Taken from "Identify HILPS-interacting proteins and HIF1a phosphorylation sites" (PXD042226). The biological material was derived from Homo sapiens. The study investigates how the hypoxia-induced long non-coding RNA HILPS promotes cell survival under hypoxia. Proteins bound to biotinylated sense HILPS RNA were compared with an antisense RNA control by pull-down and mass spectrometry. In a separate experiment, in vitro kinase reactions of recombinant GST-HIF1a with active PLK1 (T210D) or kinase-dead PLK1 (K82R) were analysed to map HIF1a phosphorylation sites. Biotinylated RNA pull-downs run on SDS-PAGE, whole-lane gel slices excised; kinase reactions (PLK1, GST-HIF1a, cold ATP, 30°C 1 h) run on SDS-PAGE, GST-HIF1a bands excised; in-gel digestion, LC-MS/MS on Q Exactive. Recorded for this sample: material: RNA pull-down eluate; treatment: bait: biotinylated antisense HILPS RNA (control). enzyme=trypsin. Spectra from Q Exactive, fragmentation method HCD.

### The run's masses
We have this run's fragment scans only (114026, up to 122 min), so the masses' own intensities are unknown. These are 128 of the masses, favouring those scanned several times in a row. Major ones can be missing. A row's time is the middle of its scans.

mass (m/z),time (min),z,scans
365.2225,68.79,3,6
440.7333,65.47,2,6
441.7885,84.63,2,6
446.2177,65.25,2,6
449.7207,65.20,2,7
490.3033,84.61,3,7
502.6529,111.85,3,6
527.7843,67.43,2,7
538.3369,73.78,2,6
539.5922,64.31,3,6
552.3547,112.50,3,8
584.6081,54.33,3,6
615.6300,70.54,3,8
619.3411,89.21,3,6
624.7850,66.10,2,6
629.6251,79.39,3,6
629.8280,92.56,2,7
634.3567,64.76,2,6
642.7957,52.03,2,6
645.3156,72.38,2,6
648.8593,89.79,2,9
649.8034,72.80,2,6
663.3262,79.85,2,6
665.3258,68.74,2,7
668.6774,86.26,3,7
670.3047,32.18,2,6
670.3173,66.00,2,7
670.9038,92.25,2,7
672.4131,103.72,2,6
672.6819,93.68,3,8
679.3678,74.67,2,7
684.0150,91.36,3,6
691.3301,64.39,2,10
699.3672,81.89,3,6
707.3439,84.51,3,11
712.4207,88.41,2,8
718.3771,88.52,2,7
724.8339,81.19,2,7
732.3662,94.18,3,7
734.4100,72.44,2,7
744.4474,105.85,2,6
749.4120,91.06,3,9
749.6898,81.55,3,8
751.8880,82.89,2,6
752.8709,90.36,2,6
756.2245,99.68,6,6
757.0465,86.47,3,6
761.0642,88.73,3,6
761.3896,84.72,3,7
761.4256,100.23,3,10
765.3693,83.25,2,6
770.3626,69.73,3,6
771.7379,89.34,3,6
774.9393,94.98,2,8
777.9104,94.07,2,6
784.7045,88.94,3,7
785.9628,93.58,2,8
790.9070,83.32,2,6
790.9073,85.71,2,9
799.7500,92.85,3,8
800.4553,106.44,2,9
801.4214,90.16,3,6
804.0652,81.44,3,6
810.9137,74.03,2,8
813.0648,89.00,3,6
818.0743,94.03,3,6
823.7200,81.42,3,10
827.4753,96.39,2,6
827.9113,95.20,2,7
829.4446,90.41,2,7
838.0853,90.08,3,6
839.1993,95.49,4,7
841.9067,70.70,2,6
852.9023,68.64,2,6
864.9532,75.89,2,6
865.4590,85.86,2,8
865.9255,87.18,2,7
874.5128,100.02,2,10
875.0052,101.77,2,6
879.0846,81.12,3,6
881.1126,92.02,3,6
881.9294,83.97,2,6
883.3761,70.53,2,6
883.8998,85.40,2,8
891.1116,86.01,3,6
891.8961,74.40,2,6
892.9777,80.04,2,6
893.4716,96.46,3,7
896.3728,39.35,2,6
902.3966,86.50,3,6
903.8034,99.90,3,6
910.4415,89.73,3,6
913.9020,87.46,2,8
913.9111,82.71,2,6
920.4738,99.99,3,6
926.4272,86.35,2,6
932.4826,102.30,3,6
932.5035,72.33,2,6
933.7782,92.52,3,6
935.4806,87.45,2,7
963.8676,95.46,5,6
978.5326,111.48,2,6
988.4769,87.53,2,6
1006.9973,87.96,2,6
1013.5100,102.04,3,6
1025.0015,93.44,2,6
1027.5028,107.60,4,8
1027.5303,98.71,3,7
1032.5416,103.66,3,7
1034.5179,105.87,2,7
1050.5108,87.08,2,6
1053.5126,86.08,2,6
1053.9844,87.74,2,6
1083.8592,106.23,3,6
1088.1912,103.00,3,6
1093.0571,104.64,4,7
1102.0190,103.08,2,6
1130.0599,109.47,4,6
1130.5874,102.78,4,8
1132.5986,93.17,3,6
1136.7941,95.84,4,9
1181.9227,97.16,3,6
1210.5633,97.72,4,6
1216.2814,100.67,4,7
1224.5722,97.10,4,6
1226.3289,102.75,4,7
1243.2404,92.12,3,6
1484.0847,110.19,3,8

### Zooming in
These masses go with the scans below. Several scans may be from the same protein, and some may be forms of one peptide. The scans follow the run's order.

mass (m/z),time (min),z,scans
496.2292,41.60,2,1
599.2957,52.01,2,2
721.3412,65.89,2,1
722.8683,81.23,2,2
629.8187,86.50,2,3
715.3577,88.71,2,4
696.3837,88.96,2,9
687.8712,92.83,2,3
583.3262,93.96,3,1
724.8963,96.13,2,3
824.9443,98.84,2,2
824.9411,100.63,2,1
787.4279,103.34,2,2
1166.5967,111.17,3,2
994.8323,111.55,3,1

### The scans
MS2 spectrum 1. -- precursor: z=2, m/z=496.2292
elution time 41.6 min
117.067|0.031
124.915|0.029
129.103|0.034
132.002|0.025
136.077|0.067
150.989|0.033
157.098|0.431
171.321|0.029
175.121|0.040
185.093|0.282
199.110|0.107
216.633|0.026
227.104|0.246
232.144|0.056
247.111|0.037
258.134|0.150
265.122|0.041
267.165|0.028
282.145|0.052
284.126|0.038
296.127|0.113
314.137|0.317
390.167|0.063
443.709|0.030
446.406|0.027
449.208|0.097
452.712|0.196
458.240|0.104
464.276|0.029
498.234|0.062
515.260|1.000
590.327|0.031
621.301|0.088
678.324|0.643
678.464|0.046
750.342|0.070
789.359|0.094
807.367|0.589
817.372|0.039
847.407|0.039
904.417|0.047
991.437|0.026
Assignments:
175.121  y1 +R
232.144  y2 +G
515.260  y4 +PE[+57.0215]
258.134  y4^2
678.324  y5 +Y
807.367  y6 +E
904.417  y7 +P
452.712  y7^2
185.093  b2 +SP
314.137  b3 +E
498.234  y4-NH3
789.359  y6-H2O
443.709  y7-H2O^2
296.127  b3-H2O
157.098  a2
199.110  internal PE-CO
227.104  internal PE
284.126  internal PE[+57.0215]
390.167  internal PEY
136.077  imm(Y)
Plausible peptides:
  SPEYPE[+57.0215]GR	0.75
  other	0.25
From: Acetyl-CoA carboxylase 1 (ACACA, Q13085), if the peptide is right

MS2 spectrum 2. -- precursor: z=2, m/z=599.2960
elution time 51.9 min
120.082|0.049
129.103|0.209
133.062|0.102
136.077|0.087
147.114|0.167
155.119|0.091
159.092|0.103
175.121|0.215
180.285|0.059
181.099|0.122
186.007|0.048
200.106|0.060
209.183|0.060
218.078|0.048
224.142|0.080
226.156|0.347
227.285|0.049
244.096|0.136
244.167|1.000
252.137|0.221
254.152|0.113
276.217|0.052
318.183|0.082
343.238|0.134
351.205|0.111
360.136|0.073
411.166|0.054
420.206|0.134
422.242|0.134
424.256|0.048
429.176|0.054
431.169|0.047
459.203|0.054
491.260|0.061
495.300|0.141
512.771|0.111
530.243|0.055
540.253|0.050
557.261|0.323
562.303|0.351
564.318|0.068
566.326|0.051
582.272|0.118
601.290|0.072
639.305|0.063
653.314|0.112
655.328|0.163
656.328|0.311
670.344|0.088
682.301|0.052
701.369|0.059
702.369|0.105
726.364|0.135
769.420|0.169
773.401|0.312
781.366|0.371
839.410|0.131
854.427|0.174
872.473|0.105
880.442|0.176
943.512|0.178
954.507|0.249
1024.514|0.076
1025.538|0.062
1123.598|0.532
Assignments:
175.121  y1 +R
420.206  y3 +MN
557.261  y4 +H
656.328  y5 +V
769.420  y6 +L
954.507  y8 +GQ
244.096  b2 +DQ
429.176  b4 +GQ
639.305  y5-NH3
880.442  y7-NH3
411.166  b4-H2O
Plausible peptides:
  DQGQLVHMNR	0.99
From: Acetyl-CoA carboxylase 1 (ACACA, Q13085)

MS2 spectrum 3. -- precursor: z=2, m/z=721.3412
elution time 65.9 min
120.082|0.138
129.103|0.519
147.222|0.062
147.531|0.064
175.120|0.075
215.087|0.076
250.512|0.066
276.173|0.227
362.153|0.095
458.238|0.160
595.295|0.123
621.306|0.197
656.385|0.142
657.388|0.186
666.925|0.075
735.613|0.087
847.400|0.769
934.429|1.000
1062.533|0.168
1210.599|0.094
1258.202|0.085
Assignments:
175.120  y1 +R
458.238  y4 +PEG
621.306  y5 +Y
847.400  y7 +PE
934.429  y8 +S
1062.533  y9 +K
595.295  b5
215.087  b2-H2O
362.153  b3-H2O
276.173  internal FK
120.082  imm(F)
Plausible peptides:
  MTFKSPEYPEGR	0.90
From: Acetyl-CoA carboxylase 1 (ACACA, Q13085)

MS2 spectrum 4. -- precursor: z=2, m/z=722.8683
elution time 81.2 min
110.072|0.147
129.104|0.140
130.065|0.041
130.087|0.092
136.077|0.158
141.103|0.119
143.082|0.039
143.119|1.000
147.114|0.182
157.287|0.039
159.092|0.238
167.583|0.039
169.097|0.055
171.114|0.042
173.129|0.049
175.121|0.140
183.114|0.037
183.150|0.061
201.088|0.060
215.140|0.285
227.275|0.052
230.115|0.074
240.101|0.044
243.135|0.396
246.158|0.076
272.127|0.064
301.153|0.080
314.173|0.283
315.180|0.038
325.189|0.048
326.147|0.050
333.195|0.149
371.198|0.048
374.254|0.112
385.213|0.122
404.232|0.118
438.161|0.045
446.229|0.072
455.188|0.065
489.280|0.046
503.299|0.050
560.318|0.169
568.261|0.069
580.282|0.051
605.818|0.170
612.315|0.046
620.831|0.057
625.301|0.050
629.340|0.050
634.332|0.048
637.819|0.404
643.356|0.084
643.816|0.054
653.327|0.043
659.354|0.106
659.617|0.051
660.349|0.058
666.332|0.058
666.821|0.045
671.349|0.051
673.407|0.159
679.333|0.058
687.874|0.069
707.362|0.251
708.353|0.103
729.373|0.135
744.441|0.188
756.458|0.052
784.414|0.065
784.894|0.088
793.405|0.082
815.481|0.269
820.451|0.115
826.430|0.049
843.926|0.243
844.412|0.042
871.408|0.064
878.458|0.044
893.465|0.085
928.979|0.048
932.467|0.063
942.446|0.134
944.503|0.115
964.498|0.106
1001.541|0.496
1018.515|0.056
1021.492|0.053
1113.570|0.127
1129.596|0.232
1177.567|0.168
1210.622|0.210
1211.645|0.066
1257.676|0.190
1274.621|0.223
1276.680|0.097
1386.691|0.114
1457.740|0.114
Assignments:
147.114  y1 +K
333.195  y2 +W
404.232  y3 +A
503.299  y4 +V
707.362  y6 +GM[+15.9949]
820.451  y7 +I
1177.567  y11
1274.621  y12 +P
637.819  y12^2
171.114  b1 +[+57.0215]-L
325.189  b3 +PG
625.301  b6 +GNE
942.446  b9 +IGM[+15.9949]
129.104  y1-H2O
130.087  y1-NH3
932.467  y8-NH3
1113.570  y11-CH4SO
580.282  y11-H2O^2
605.818  y12-CH4SO^2
143.119  a1
326.147  internal PGGN
455.188  internal PGGNE
159.092  imm(W)
Plausible peptides:
  [+57.0215]-LPGGNEIGM[+15.9949]VAWK	0.90
From: Acetyl-CoA carboxylase 1 (ACACA, Q13085)

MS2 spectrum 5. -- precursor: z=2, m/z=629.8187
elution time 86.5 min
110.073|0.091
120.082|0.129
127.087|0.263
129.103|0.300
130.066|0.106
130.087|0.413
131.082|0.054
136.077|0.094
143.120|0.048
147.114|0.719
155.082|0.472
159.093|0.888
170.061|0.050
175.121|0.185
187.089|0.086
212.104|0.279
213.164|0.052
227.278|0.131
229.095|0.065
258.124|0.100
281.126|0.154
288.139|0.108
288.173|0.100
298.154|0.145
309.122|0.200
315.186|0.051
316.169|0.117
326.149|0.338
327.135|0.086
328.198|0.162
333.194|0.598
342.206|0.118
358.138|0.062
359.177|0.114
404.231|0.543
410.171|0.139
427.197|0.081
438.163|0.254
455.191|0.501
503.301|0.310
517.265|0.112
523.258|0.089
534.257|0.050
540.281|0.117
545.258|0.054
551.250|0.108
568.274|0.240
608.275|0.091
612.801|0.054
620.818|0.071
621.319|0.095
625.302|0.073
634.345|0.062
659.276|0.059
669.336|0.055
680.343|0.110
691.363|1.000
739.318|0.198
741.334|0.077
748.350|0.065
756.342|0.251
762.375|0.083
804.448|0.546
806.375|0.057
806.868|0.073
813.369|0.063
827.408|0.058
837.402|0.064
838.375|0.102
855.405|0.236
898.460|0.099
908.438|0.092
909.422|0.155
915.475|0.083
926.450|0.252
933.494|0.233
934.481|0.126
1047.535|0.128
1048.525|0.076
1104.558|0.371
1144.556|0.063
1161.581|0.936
Compared with scan 4, this peptide measures about 186.10 Da lighter. Shared peaks include scan 4's y1, y2, y3 and y4. Moved by the same mass: scan 4's b9 to 756.342 (b8 here), y7 to 634.345 (y5 here).
Assignments:
147.114  y1 +K
333.194  y2 +W
404.231  y3 +A
503.301  y4 +V
634.345  y5 +M
691.363  y6 +G
804.448  y7 +I
933.494  y8 +E
1047.535  y9 +N
1104.558  y10 +G
1161.581  y11 +G
155.082  b2 +PG
212.104  b3 +G
326.149  b4 +N
455.191  b5 +E
568.274  b6 +I
625.302  b7 +G
756.342  b8 +M
855.405  b9 +V
926.450  b10 +A
129.103  y1-H2O
130.087  y1-NH3
315.186  y2-H2O
316.169  y2-NH3
915.475  y8-H2O
1144.556  y11-NH3
309.122  b4-NH3
438.163  b5-NH3
551.250  b6-NH3
608.275  b7-NH3
739.318  b8-NH3
837.402  b9-H2O
838.375  b9-NH3
908.438  b10-H2O
909.422  b10-NH3
127.087  a2
298.154  a4
427.197  a5
540.281  a6
827.408  a9
620.818  prec-H2O^2
229.095  internal GGN
258.124  internal AW
288.139  internal GMV
358.138  internal GGNE
359.177  internal GMVA
159.093  imm(W)
621.319  prec-H2O^2+i
Plausible peptides:
  PGGNEIGMVAWK	0.99
From: Acetyl-CoA carboxylase 1 (ACACA, Q13085)

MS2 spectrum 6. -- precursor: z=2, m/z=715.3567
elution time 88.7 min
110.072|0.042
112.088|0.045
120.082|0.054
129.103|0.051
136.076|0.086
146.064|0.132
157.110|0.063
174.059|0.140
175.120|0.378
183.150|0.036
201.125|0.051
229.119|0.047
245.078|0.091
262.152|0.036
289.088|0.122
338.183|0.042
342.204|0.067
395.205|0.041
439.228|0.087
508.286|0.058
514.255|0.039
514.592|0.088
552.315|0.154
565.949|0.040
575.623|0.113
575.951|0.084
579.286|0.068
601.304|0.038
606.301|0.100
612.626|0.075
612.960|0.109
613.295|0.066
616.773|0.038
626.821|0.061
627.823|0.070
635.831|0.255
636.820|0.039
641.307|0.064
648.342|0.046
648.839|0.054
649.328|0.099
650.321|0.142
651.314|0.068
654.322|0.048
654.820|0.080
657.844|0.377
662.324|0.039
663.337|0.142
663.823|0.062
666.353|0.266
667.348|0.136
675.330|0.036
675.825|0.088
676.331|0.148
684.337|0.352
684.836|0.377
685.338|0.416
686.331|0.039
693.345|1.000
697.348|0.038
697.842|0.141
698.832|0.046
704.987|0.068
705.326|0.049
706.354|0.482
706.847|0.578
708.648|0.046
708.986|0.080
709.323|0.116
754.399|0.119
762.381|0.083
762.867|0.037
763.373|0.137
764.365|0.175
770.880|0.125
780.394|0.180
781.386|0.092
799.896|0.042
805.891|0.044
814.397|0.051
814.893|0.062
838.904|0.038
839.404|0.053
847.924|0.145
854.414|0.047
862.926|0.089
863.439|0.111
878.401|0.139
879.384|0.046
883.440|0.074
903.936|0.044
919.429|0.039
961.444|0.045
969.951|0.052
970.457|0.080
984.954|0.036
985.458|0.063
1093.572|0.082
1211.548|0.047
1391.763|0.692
Assignments: none made
Plausible peptides: no peptide assigned

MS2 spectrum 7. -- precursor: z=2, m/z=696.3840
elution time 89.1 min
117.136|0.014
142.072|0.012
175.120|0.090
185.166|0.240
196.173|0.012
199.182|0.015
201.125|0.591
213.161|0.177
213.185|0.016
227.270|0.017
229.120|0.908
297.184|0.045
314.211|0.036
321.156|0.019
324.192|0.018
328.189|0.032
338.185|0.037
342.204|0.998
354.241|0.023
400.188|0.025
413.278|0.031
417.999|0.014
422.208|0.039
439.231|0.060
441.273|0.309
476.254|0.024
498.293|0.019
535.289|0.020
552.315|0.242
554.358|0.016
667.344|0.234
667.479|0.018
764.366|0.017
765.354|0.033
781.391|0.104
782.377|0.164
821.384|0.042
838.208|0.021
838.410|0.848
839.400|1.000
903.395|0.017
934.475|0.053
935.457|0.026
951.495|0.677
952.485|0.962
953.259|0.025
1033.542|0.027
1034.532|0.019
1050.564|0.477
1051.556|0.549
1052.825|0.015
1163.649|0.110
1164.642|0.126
Assignments:
175.120  y1 +R
338.185  y2 +Y
439.231  y3 +T
552.315  y4 +I
667.344  y5 +D
781.391  y6 +N
838.410  y7 +G
951.495  y8 +I
476.254  y8^2
1050.564  y9 +V
1163.649  y10 +I
229.120  b2 +DI
342.204  b3 +I
441.273  b4 +V
554.358  b5 +I
321.156  y2-NH3
422.208  y3-NH3
535.289  y4-NH3
764.366  y6-NH3
821.384  y7-NH3
934.475  y8-NH3
1033.542  y9-NH3
324.192  b3-H2O
201.125  a2
314.211  a3
413.278  a4
185.166  internal IV-CO
213.161  internal IV
400.188  internal IGND
1164.642  y10+i
Plausible peptides:
  DIIVIGNDITYR	0.99
From: Acetyl-CoA carboxylase 1 (ACACA, Q13085)

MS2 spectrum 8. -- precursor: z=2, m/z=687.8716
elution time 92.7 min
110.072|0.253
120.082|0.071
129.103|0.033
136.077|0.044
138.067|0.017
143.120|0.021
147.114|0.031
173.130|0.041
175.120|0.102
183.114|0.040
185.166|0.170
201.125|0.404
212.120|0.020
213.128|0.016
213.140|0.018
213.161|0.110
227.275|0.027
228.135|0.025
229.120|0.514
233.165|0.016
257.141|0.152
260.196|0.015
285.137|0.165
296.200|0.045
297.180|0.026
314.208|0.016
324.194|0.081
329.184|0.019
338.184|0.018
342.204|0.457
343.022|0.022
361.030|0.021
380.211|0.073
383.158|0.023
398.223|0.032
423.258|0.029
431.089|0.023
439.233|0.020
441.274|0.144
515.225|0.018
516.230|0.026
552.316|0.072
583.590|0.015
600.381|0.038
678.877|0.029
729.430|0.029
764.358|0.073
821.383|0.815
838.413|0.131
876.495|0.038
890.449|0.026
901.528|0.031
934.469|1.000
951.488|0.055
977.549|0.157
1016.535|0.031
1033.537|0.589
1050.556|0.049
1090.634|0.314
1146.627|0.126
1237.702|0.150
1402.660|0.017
Relative to scan 7, this peptide measures about 17.02 Da lighter. The peaks in common include scan 7's b2, b3, b4, y1, y2, y3 and y4. Moved by the same mass: scan 7's y6 to 764.358, y7 to 821.383, y8 to 934.469, y9 to 1033.537, y10 to 1146.627.
Assignments:
175.120  y1 +R
338.184  y2 +Y
439.233  y3 +T
552.316  y4 +I
764.358  y6 +N[-17.0265]D
821.383  y7 +G
934.469  y8 +I
1033.537  y9 +V
1146.627  y10 +I
229.120  b2 +DI
342.204  b3 +I
441.274  b4 +V
324.194  b3-H2O
423.258  b4-H2O
201.125  a2
314.208  a3
185.166  internal IV-CO
213.161  internal IV
383.158  internal IGN[-17.0265]D
136.077  imm(Y)
Plausible peptides:
  DIIVIGN[-17.0265]DITYR	0.75
  other	0.25
From: Acetyl-CoA carboxylase 1 (ACACA, Q13085), if the peptide is right

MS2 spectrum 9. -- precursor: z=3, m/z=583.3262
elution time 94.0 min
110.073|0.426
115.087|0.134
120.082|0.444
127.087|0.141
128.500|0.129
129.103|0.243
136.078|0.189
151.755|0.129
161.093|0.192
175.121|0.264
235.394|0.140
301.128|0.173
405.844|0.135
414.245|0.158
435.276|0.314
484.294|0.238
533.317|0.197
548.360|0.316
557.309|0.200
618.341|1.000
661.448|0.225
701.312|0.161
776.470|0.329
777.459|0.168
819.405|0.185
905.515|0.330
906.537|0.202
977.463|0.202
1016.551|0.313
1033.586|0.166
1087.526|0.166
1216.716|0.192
Assignments:
175.121  y1 +R
435.276  y3 +FL
548.360  y4 +L
661.448  y5 +L
776.470  y6 +D
905.515  y7 +E
1033.586  y8 +Q
414.245  b4
618.341  b6 +FG
1087.526  b10
1016.551  y8-NH3
557.309  y9-NH3^2
127.087  b2-NH3^2
120.082  imm(F)
Plausible peptides:
  RIGSFGPQEDLLFLR	0.99
From: Acetyl-CoA carboxylase 1 (ACACA, Q13085)

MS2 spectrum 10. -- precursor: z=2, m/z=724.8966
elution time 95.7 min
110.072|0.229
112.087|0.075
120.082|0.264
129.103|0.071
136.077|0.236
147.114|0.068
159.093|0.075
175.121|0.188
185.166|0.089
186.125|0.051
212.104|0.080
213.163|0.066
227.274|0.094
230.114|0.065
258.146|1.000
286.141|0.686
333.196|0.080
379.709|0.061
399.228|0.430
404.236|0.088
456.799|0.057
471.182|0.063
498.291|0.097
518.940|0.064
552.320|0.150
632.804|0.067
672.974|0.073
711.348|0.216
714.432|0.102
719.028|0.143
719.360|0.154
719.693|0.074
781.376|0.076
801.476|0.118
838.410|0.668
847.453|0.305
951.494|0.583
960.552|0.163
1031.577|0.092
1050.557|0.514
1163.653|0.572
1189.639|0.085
Assignments:
175.121  y1 +R
552.320  y4 +ITY
781.376  y6 +ND
838.410  y7 +G
951.494  y8 +I
1050.557  y9 +V
1163.653  y10 +I
286.141  b2 +[+57.0215]-DI
399.228  b3 +I
498.291  b4 +V
258.146  a2
185.166  internal IV-CO
213.163  internal IV
112.087  imm(R-NH3)
136.077  imm(Y)
Plausible peptides:
  [+57.0215]-DIIVIGNDITYR	0.40
  D[+57.0215]IIVIGNDITYR	0.30
  other	0.30
From: Acetyl-CoA carboxylase 1 (ACACA, Q13085), if the peptide is right

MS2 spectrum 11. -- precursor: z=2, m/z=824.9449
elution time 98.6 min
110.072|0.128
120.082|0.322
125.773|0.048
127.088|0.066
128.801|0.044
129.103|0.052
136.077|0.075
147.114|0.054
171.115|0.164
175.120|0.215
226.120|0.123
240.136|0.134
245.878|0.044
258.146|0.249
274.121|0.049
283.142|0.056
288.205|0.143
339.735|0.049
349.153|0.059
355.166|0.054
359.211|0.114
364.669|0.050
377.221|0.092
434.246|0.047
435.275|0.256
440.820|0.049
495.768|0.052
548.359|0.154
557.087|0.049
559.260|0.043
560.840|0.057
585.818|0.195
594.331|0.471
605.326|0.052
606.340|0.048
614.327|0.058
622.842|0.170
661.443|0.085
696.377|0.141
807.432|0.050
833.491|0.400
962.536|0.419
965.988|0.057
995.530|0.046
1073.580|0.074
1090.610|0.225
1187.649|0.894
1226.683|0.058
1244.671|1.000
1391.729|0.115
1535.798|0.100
Relative to scan 9, the neutral mass is about 99.08 Da lighter. Shared peaks include that scan's y1, y3, y4 and y5.
Assignments:
175.120  y1 +R
288.205  y2 +L
435.275  y3 +F
548.359  y4 +L
661.443  y5 +L
833.491  y6 +D[+57.0215]
962.536  y7 +E
1187.649  y9 +PQ
594.331  y9^2
1244.671  y10 +G
622.842  y10^2
1391.729  y11 +F
696.377  y11^2
1535.798  y13 +GS
171.115  b2 +IG
258.146  b3 +S
1073.580  y8-NH3
585.818  y9-NH3^2
614.327  y10-NH3^2
240.136  b3-H2O
226.120  internal PQ
283.142  internal GPQ
349.153  internal GSFG
355.166  internal PQE
120.082  imm(F)
Plausible peptides:
  IGSFGPQED[+57.0215]LLFLR	0.85
  other	0.15
From: Acetyl-CoA carboxylase 1 (ACACA, Q13085)

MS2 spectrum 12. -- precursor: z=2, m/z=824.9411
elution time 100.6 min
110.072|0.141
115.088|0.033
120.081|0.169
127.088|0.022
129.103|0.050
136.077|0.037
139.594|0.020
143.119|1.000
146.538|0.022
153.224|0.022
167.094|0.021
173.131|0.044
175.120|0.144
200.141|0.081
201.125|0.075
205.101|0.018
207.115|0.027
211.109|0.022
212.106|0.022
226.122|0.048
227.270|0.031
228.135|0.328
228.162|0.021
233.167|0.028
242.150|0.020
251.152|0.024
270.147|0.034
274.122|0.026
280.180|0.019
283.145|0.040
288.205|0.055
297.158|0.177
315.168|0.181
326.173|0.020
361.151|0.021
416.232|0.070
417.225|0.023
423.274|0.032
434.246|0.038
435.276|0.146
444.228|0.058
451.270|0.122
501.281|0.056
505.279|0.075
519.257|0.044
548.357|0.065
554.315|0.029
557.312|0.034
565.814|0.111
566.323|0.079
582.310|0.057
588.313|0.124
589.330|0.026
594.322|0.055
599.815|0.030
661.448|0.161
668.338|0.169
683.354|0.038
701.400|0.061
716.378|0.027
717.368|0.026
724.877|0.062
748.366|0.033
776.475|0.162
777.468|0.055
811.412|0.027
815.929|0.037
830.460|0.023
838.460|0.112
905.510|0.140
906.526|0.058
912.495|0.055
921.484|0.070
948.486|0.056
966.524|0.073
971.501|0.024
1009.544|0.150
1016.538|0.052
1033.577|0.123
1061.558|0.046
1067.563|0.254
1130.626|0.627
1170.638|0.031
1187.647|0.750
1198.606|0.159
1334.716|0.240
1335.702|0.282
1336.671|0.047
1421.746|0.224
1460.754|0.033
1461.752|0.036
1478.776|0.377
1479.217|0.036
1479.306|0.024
The same precursor as scan 11, but 2 min later. A modification may sit on another residue here, which would move the fragments between the two sites. Shared peaks include that scan's y1, y2, y3, y4 and y5.
Assignments:
175.120  y1 +R
288.205  y2 +L
435.276  y3 +F
548.357  y4 +L
661.448  y5 +L
776.475  y6 +D
905.510  y7 +E
1033.577  y8 +Q
1130.626  y9 +P
565.814  y9^2
1187.647  y10 +G
594.322  y10^2
1334.716  y11 +F
1421.746  y12 +S
1478.776  y13 +G
228.135  b2 +[+57.0215]-IG
315.168  b3 +S
519.257  b5 +FG
1016.538  y8-NH3
557.312  y9-NH3^2
1170.638  y10-NH3
1460.754  y13-H2O
1461.752  y13-NH3
297.158  b3-H2O
444.228  b4-H2O
143.119  a1
200.141  a2
815.929  prec-H2O^2
226.122  internal PQ
120.081  imm(F)
Plausible peptides:
  [+57.0215]-IGSFGPQEDLLFLR	0.80
  other	0.20
From: Acetyl-CoA carboxylase 1 (ACACA, Q13085), if the peptide is right

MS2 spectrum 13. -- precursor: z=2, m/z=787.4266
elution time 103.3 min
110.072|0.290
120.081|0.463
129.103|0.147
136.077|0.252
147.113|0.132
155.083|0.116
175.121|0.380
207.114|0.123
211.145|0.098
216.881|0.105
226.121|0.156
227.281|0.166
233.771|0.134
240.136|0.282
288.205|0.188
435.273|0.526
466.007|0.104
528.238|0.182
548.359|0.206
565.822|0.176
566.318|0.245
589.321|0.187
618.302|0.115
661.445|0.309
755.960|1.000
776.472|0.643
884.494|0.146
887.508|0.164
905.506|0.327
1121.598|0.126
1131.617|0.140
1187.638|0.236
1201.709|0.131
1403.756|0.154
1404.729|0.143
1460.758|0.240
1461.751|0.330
Against scan 11, the neutral mass is about 75.04 Da lighter. Shared peaks include scan 11's y1, y2, y3, y4 and y5. Shifted by that mass: scan 11's y13 to 1460.758.
Assignments:
175.121  y1 +R
288.205  y2 +L
435.273  y3 +F
548.359  y4 +L
661.445  y5 +L
776.472  y6 +D
905.506  y7 +E
565.822  y9^2 +PQ
1187.638  y10 +G
1403.756  y12 +S[-18.0106]F
1460.758  y13 +G
240.136  b3 +IGS[-18.0106]
887.508  y7-H2O
155.083  internal GP
226.121  internal PQ
120.081  imm(F)
1461.751  y13+i
Plausible peptides:
  IGS[-18.0106]FGPQEDLLFLR	0.85
  other	0.15
From: Acetyl-CoA carboxylase 1 (ACACA, Q13085)

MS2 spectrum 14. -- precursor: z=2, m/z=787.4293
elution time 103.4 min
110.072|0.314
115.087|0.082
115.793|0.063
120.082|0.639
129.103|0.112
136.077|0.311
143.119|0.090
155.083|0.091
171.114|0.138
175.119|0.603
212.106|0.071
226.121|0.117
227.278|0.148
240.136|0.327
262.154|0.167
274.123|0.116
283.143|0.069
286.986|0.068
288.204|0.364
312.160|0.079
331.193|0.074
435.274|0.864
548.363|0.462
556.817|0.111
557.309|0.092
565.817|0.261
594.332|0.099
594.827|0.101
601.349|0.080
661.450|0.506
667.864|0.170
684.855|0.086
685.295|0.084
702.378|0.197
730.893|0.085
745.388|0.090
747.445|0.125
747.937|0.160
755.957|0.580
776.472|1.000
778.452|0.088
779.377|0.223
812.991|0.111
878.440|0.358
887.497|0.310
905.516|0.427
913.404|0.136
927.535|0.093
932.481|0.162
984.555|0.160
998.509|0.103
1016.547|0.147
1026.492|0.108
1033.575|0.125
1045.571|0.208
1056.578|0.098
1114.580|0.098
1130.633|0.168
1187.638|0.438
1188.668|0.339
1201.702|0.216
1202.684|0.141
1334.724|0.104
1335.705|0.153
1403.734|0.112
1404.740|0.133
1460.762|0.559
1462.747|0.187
Same precursor as scan 13 and at about the same time. Shared peaks include that scan's y4, y5, y6, y7, y9^2, y10, y12 and y13.
Assignments:
175.119  y1 +R
288.204  y2 +L
435.274  y3 +F
548.363  y4 +L
661.450  y5 +L
776.472  y6 +D
905.516  y7 +E
1033.575  y8 +Q
1130.633  y9 +P
565.817  y9^2
1187.638  y10 +G
594.332  y10^2
1334.724  y11 +F
667.864  y11^2
1403.734  y12 +S[-18.0106]
702.378  y12^2
1460.762  y13 +G
730.893  y13^2
171.114  b2 +IG
240.136  b3 +S[-18.0106]
913.404  b9
1026.492  b10 +L
887.497  y7-H2O
1016.547  y8-NH3
556.817  y9-H2O^2
557.309  y9-NH3^2
143.119  a2
155.083  internal GP
226.121  internal PQ
274.123  internal GS[-18.0106]F
283.143  internal GPQ
120.082  imm(F)
1404.740  y12+i
Plausible peptides:
  IGS[-18.0106]FGPQEDLLFLR	0.90
From: Acetyl-CoA carboxylase 1 (ACACA, Q13085)

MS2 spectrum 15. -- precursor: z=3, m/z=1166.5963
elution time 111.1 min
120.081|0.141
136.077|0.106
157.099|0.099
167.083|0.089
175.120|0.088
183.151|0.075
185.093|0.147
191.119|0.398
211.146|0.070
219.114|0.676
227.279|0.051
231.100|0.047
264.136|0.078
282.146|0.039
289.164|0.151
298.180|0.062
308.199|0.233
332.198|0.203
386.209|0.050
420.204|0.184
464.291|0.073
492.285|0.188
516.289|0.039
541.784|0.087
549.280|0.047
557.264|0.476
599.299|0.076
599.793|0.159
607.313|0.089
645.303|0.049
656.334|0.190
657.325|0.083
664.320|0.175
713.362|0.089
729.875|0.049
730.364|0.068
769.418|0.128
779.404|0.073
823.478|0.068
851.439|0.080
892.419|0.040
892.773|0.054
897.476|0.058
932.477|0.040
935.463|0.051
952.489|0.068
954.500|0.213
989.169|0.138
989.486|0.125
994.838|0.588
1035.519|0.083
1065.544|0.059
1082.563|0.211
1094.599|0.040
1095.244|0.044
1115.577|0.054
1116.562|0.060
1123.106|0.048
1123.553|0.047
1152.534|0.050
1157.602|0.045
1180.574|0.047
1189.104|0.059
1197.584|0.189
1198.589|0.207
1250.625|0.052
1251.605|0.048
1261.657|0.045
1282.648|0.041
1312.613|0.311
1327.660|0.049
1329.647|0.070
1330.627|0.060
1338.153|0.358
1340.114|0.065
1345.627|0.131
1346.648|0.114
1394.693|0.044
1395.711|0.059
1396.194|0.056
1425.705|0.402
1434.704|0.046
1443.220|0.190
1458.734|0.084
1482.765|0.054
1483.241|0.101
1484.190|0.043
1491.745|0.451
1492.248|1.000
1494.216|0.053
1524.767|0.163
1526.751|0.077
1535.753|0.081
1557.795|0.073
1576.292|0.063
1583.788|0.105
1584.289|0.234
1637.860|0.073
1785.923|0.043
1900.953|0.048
Relative to scan 2, the neutral mass is about 2300.19 Da heavier. The peaks in common include that scan's y1, y3, y4, y5, y6 and y8.
Assignments:
175.120  y1 +R
289.164  y2 +N
420.204  y3 +M
557.264  y4 +H
656.334  y5 +V
769.418  y6 +L
897.476  y7 +Q
954.500  y8 +G
1082.563  y9 +Q
541.784  y9^2
1197.584  y10 +D
599.299  y10^2
1312.613  y11 +D
1425.705  y12 +L
713.362  y12^2
1524.767  y13 +V
1637.860  y14 +L
1338.153  y23^2
1394.693  y24^2 +L
1443.220  y25^2 +P
1491.745  y26^2 +P
1583.788  y28^2 +PS
219.114  b2 +AF
332.198  b3 +L
516.289  b5 +PS
823.478  b8 +PPL
1065.544  y9-NH3
1180.574  y10-NH3
1329.647  y23-NH3^2
1434.704  y25-NH3^2
1483.241  y26-NH3^2
1526.751  y27-NH3^2
191.119  a2
157.099  internal PS-CO
167.083  internal PS-H2O
183.151  internal LP-CO
185.093  internal PS
211.146  internal LP
231.100  internal TE
264.136  internal PSP-H2O
282.146  internal PSP
298.180  internal LPS
308.199  internal PPL
492.285  internal PSPPL
607.313  internal PPLPSD
120.081  imm(F)
136.077  imm(Y)
1198.589  y10+i
1492.248  y26^2+i
1584.289  y28^2+i
Plausible peptides:
  AFLPSPPLPSDMLTYTELVLDDQGQLVHMNR	0.99
From: Acetyl-CoA carboxylase 1 (ACACA, Q13085)

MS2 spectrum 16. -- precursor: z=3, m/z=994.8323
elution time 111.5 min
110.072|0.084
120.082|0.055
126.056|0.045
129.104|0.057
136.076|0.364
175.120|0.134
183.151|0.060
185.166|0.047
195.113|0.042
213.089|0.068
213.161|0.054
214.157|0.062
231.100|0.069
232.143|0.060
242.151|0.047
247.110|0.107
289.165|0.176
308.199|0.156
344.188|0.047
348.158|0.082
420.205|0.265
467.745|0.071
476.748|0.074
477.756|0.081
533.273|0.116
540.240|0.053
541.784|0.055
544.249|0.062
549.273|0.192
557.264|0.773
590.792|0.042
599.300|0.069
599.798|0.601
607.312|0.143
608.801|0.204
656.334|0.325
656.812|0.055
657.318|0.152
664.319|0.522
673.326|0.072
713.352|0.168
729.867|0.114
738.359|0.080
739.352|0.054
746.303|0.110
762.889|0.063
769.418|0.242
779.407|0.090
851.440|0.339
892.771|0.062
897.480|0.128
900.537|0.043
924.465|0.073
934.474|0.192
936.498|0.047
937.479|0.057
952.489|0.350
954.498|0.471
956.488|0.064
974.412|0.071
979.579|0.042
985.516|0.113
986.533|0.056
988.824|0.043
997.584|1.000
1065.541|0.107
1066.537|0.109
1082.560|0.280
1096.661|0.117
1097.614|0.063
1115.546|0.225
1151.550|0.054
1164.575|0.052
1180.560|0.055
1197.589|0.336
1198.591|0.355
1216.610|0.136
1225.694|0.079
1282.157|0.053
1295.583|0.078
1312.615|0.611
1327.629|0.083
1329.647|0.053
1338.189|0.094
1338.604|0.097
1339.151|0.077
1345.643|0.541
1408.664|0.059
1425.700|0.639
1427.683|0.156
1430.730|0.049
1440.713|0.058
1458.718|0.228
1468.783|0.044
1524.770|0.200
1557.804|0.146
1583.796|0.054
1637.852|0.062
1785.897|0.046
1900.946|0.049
Compared with scan 15, the neutral mass is about 515.29 Da lighter. Recurring here: scan 15's y9^2, y10, y10^2, y11, y12, y12^2, y13 and y14.
Assignments:
175.120  y1 +R
289.165  y2 +N
420.205  y3 +M
557.264  y4 +H
656.334  y5 +V
769.418  y6 +L
897.480  y7 +Q
954.498  y8 +G
477.756  y8^2
1082.560  y9 +Q
541.784  y9^2
1197.589  y10 +D
599.300  y10^2
1312.615  y11 +D
656.812  y11^2
1425.700  y12 +L
713.352  y12^2
1524.770  y13 +V
762.889  y13^2
1637.852  y14 +L
934.474  y16^2 +TE
1066.537  y18^2 +TY
195.113  b2 +PP
308.199  b3 +L
607.312  b6 +PSD
738.359  b7 +M
851.440  b8 +L
952.489  b9 +T
1115.546  b10 +Y
1216.610  b11 +T
1345.643  b12 +E
1458.718  b13 +L
1557.804  b14 +V
1785.897  b16 +LD
1900.946  b17 +D
1282.157  b23^2
540.240  y4-NH3
937.479  y8-NH3
1065.541  y9-NH3
533.273  y9-NH3^2
1180.560  y10-NH3
1295.583  y11-NH3
1408.664  y12-NH3
1329.647  y23-NH3^2
1198.591  b11-H2O
1327.629  b12-H2O
1440.713  b13-H2O
1339.151  b24-NH3^2
1430.730  a13
988.824  prec-H2O^3
185.166  internal LV-CO
213.089  internal TE-H2O
213.161  internal LV
214.157  internal QL-CO
231.100  internal TE
242.151  internal QL
544.249  internal PSDML
110.072  imm(H)
136.076  imm(Y)
Plausible peptides:
  PPLPSDMLTYTELVLDDQGQLVHMNR	0.99
From: Acetyl-CoA carboxylase 1 (ACACA, Q13085)

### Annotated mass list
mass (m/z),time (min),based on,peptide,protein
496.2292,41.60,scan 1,SPEYPE[+57.0215]GR (uncertain),"ACACA, if the peptide is right"
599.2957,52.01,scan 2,DQGQLVHMNR,ACACA
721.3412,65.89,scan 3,MTFKSPEYPEGR,ACACA
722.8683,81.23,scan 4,[+57.0215]-LPGGNEIGM[+15.9949]VAWK,ACACA
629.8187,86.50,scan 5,PGGNEIGMVAWK,ACACA
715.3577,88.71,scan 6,not assigned,-
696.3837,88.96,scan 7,DIIVIGNDITYR,ACACA
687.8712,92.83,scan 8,DIIVIGN[-17.0265]DITYR (uncertain),"ACACA, if the peptide is right"
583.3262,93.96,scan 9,RIGSFGPQEDLLFLR,ACACA
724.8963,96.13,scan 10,[+57.0215]-DIIVIGNDITYR (only a guess),"ACACA, if the peptide is right"
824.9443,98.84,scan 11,IGSFGPQED[+57.0215]LLFLR,ACACA
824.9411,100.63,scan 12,[+57.0215]-IGSFGPQEDLLFLR (uncertain),"ACACA, if the peptide is right"
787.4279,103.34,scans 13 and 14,IGS[-18.0106]FGPQEDLLFLR,ACACA
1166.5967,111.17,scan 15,AFLPSPPLPSDMLTYTELVLDDQGQLVHMNR,ACACA
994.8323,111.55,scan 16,PPLPSDMLTYTELVLDDQGQLVHMNR,ACACA

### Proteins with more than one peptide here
- Scans 2, 3, 4, 5, 7, 9, 11, 13, 14, 15 and 16: 9 peptides of Acetyl-CoA carboxylase 1 (ACACA, Q13085). These scans cover residues 1620-1701 of its 2346 residues. Scans 1, 8, 10 and 12 may belong here too.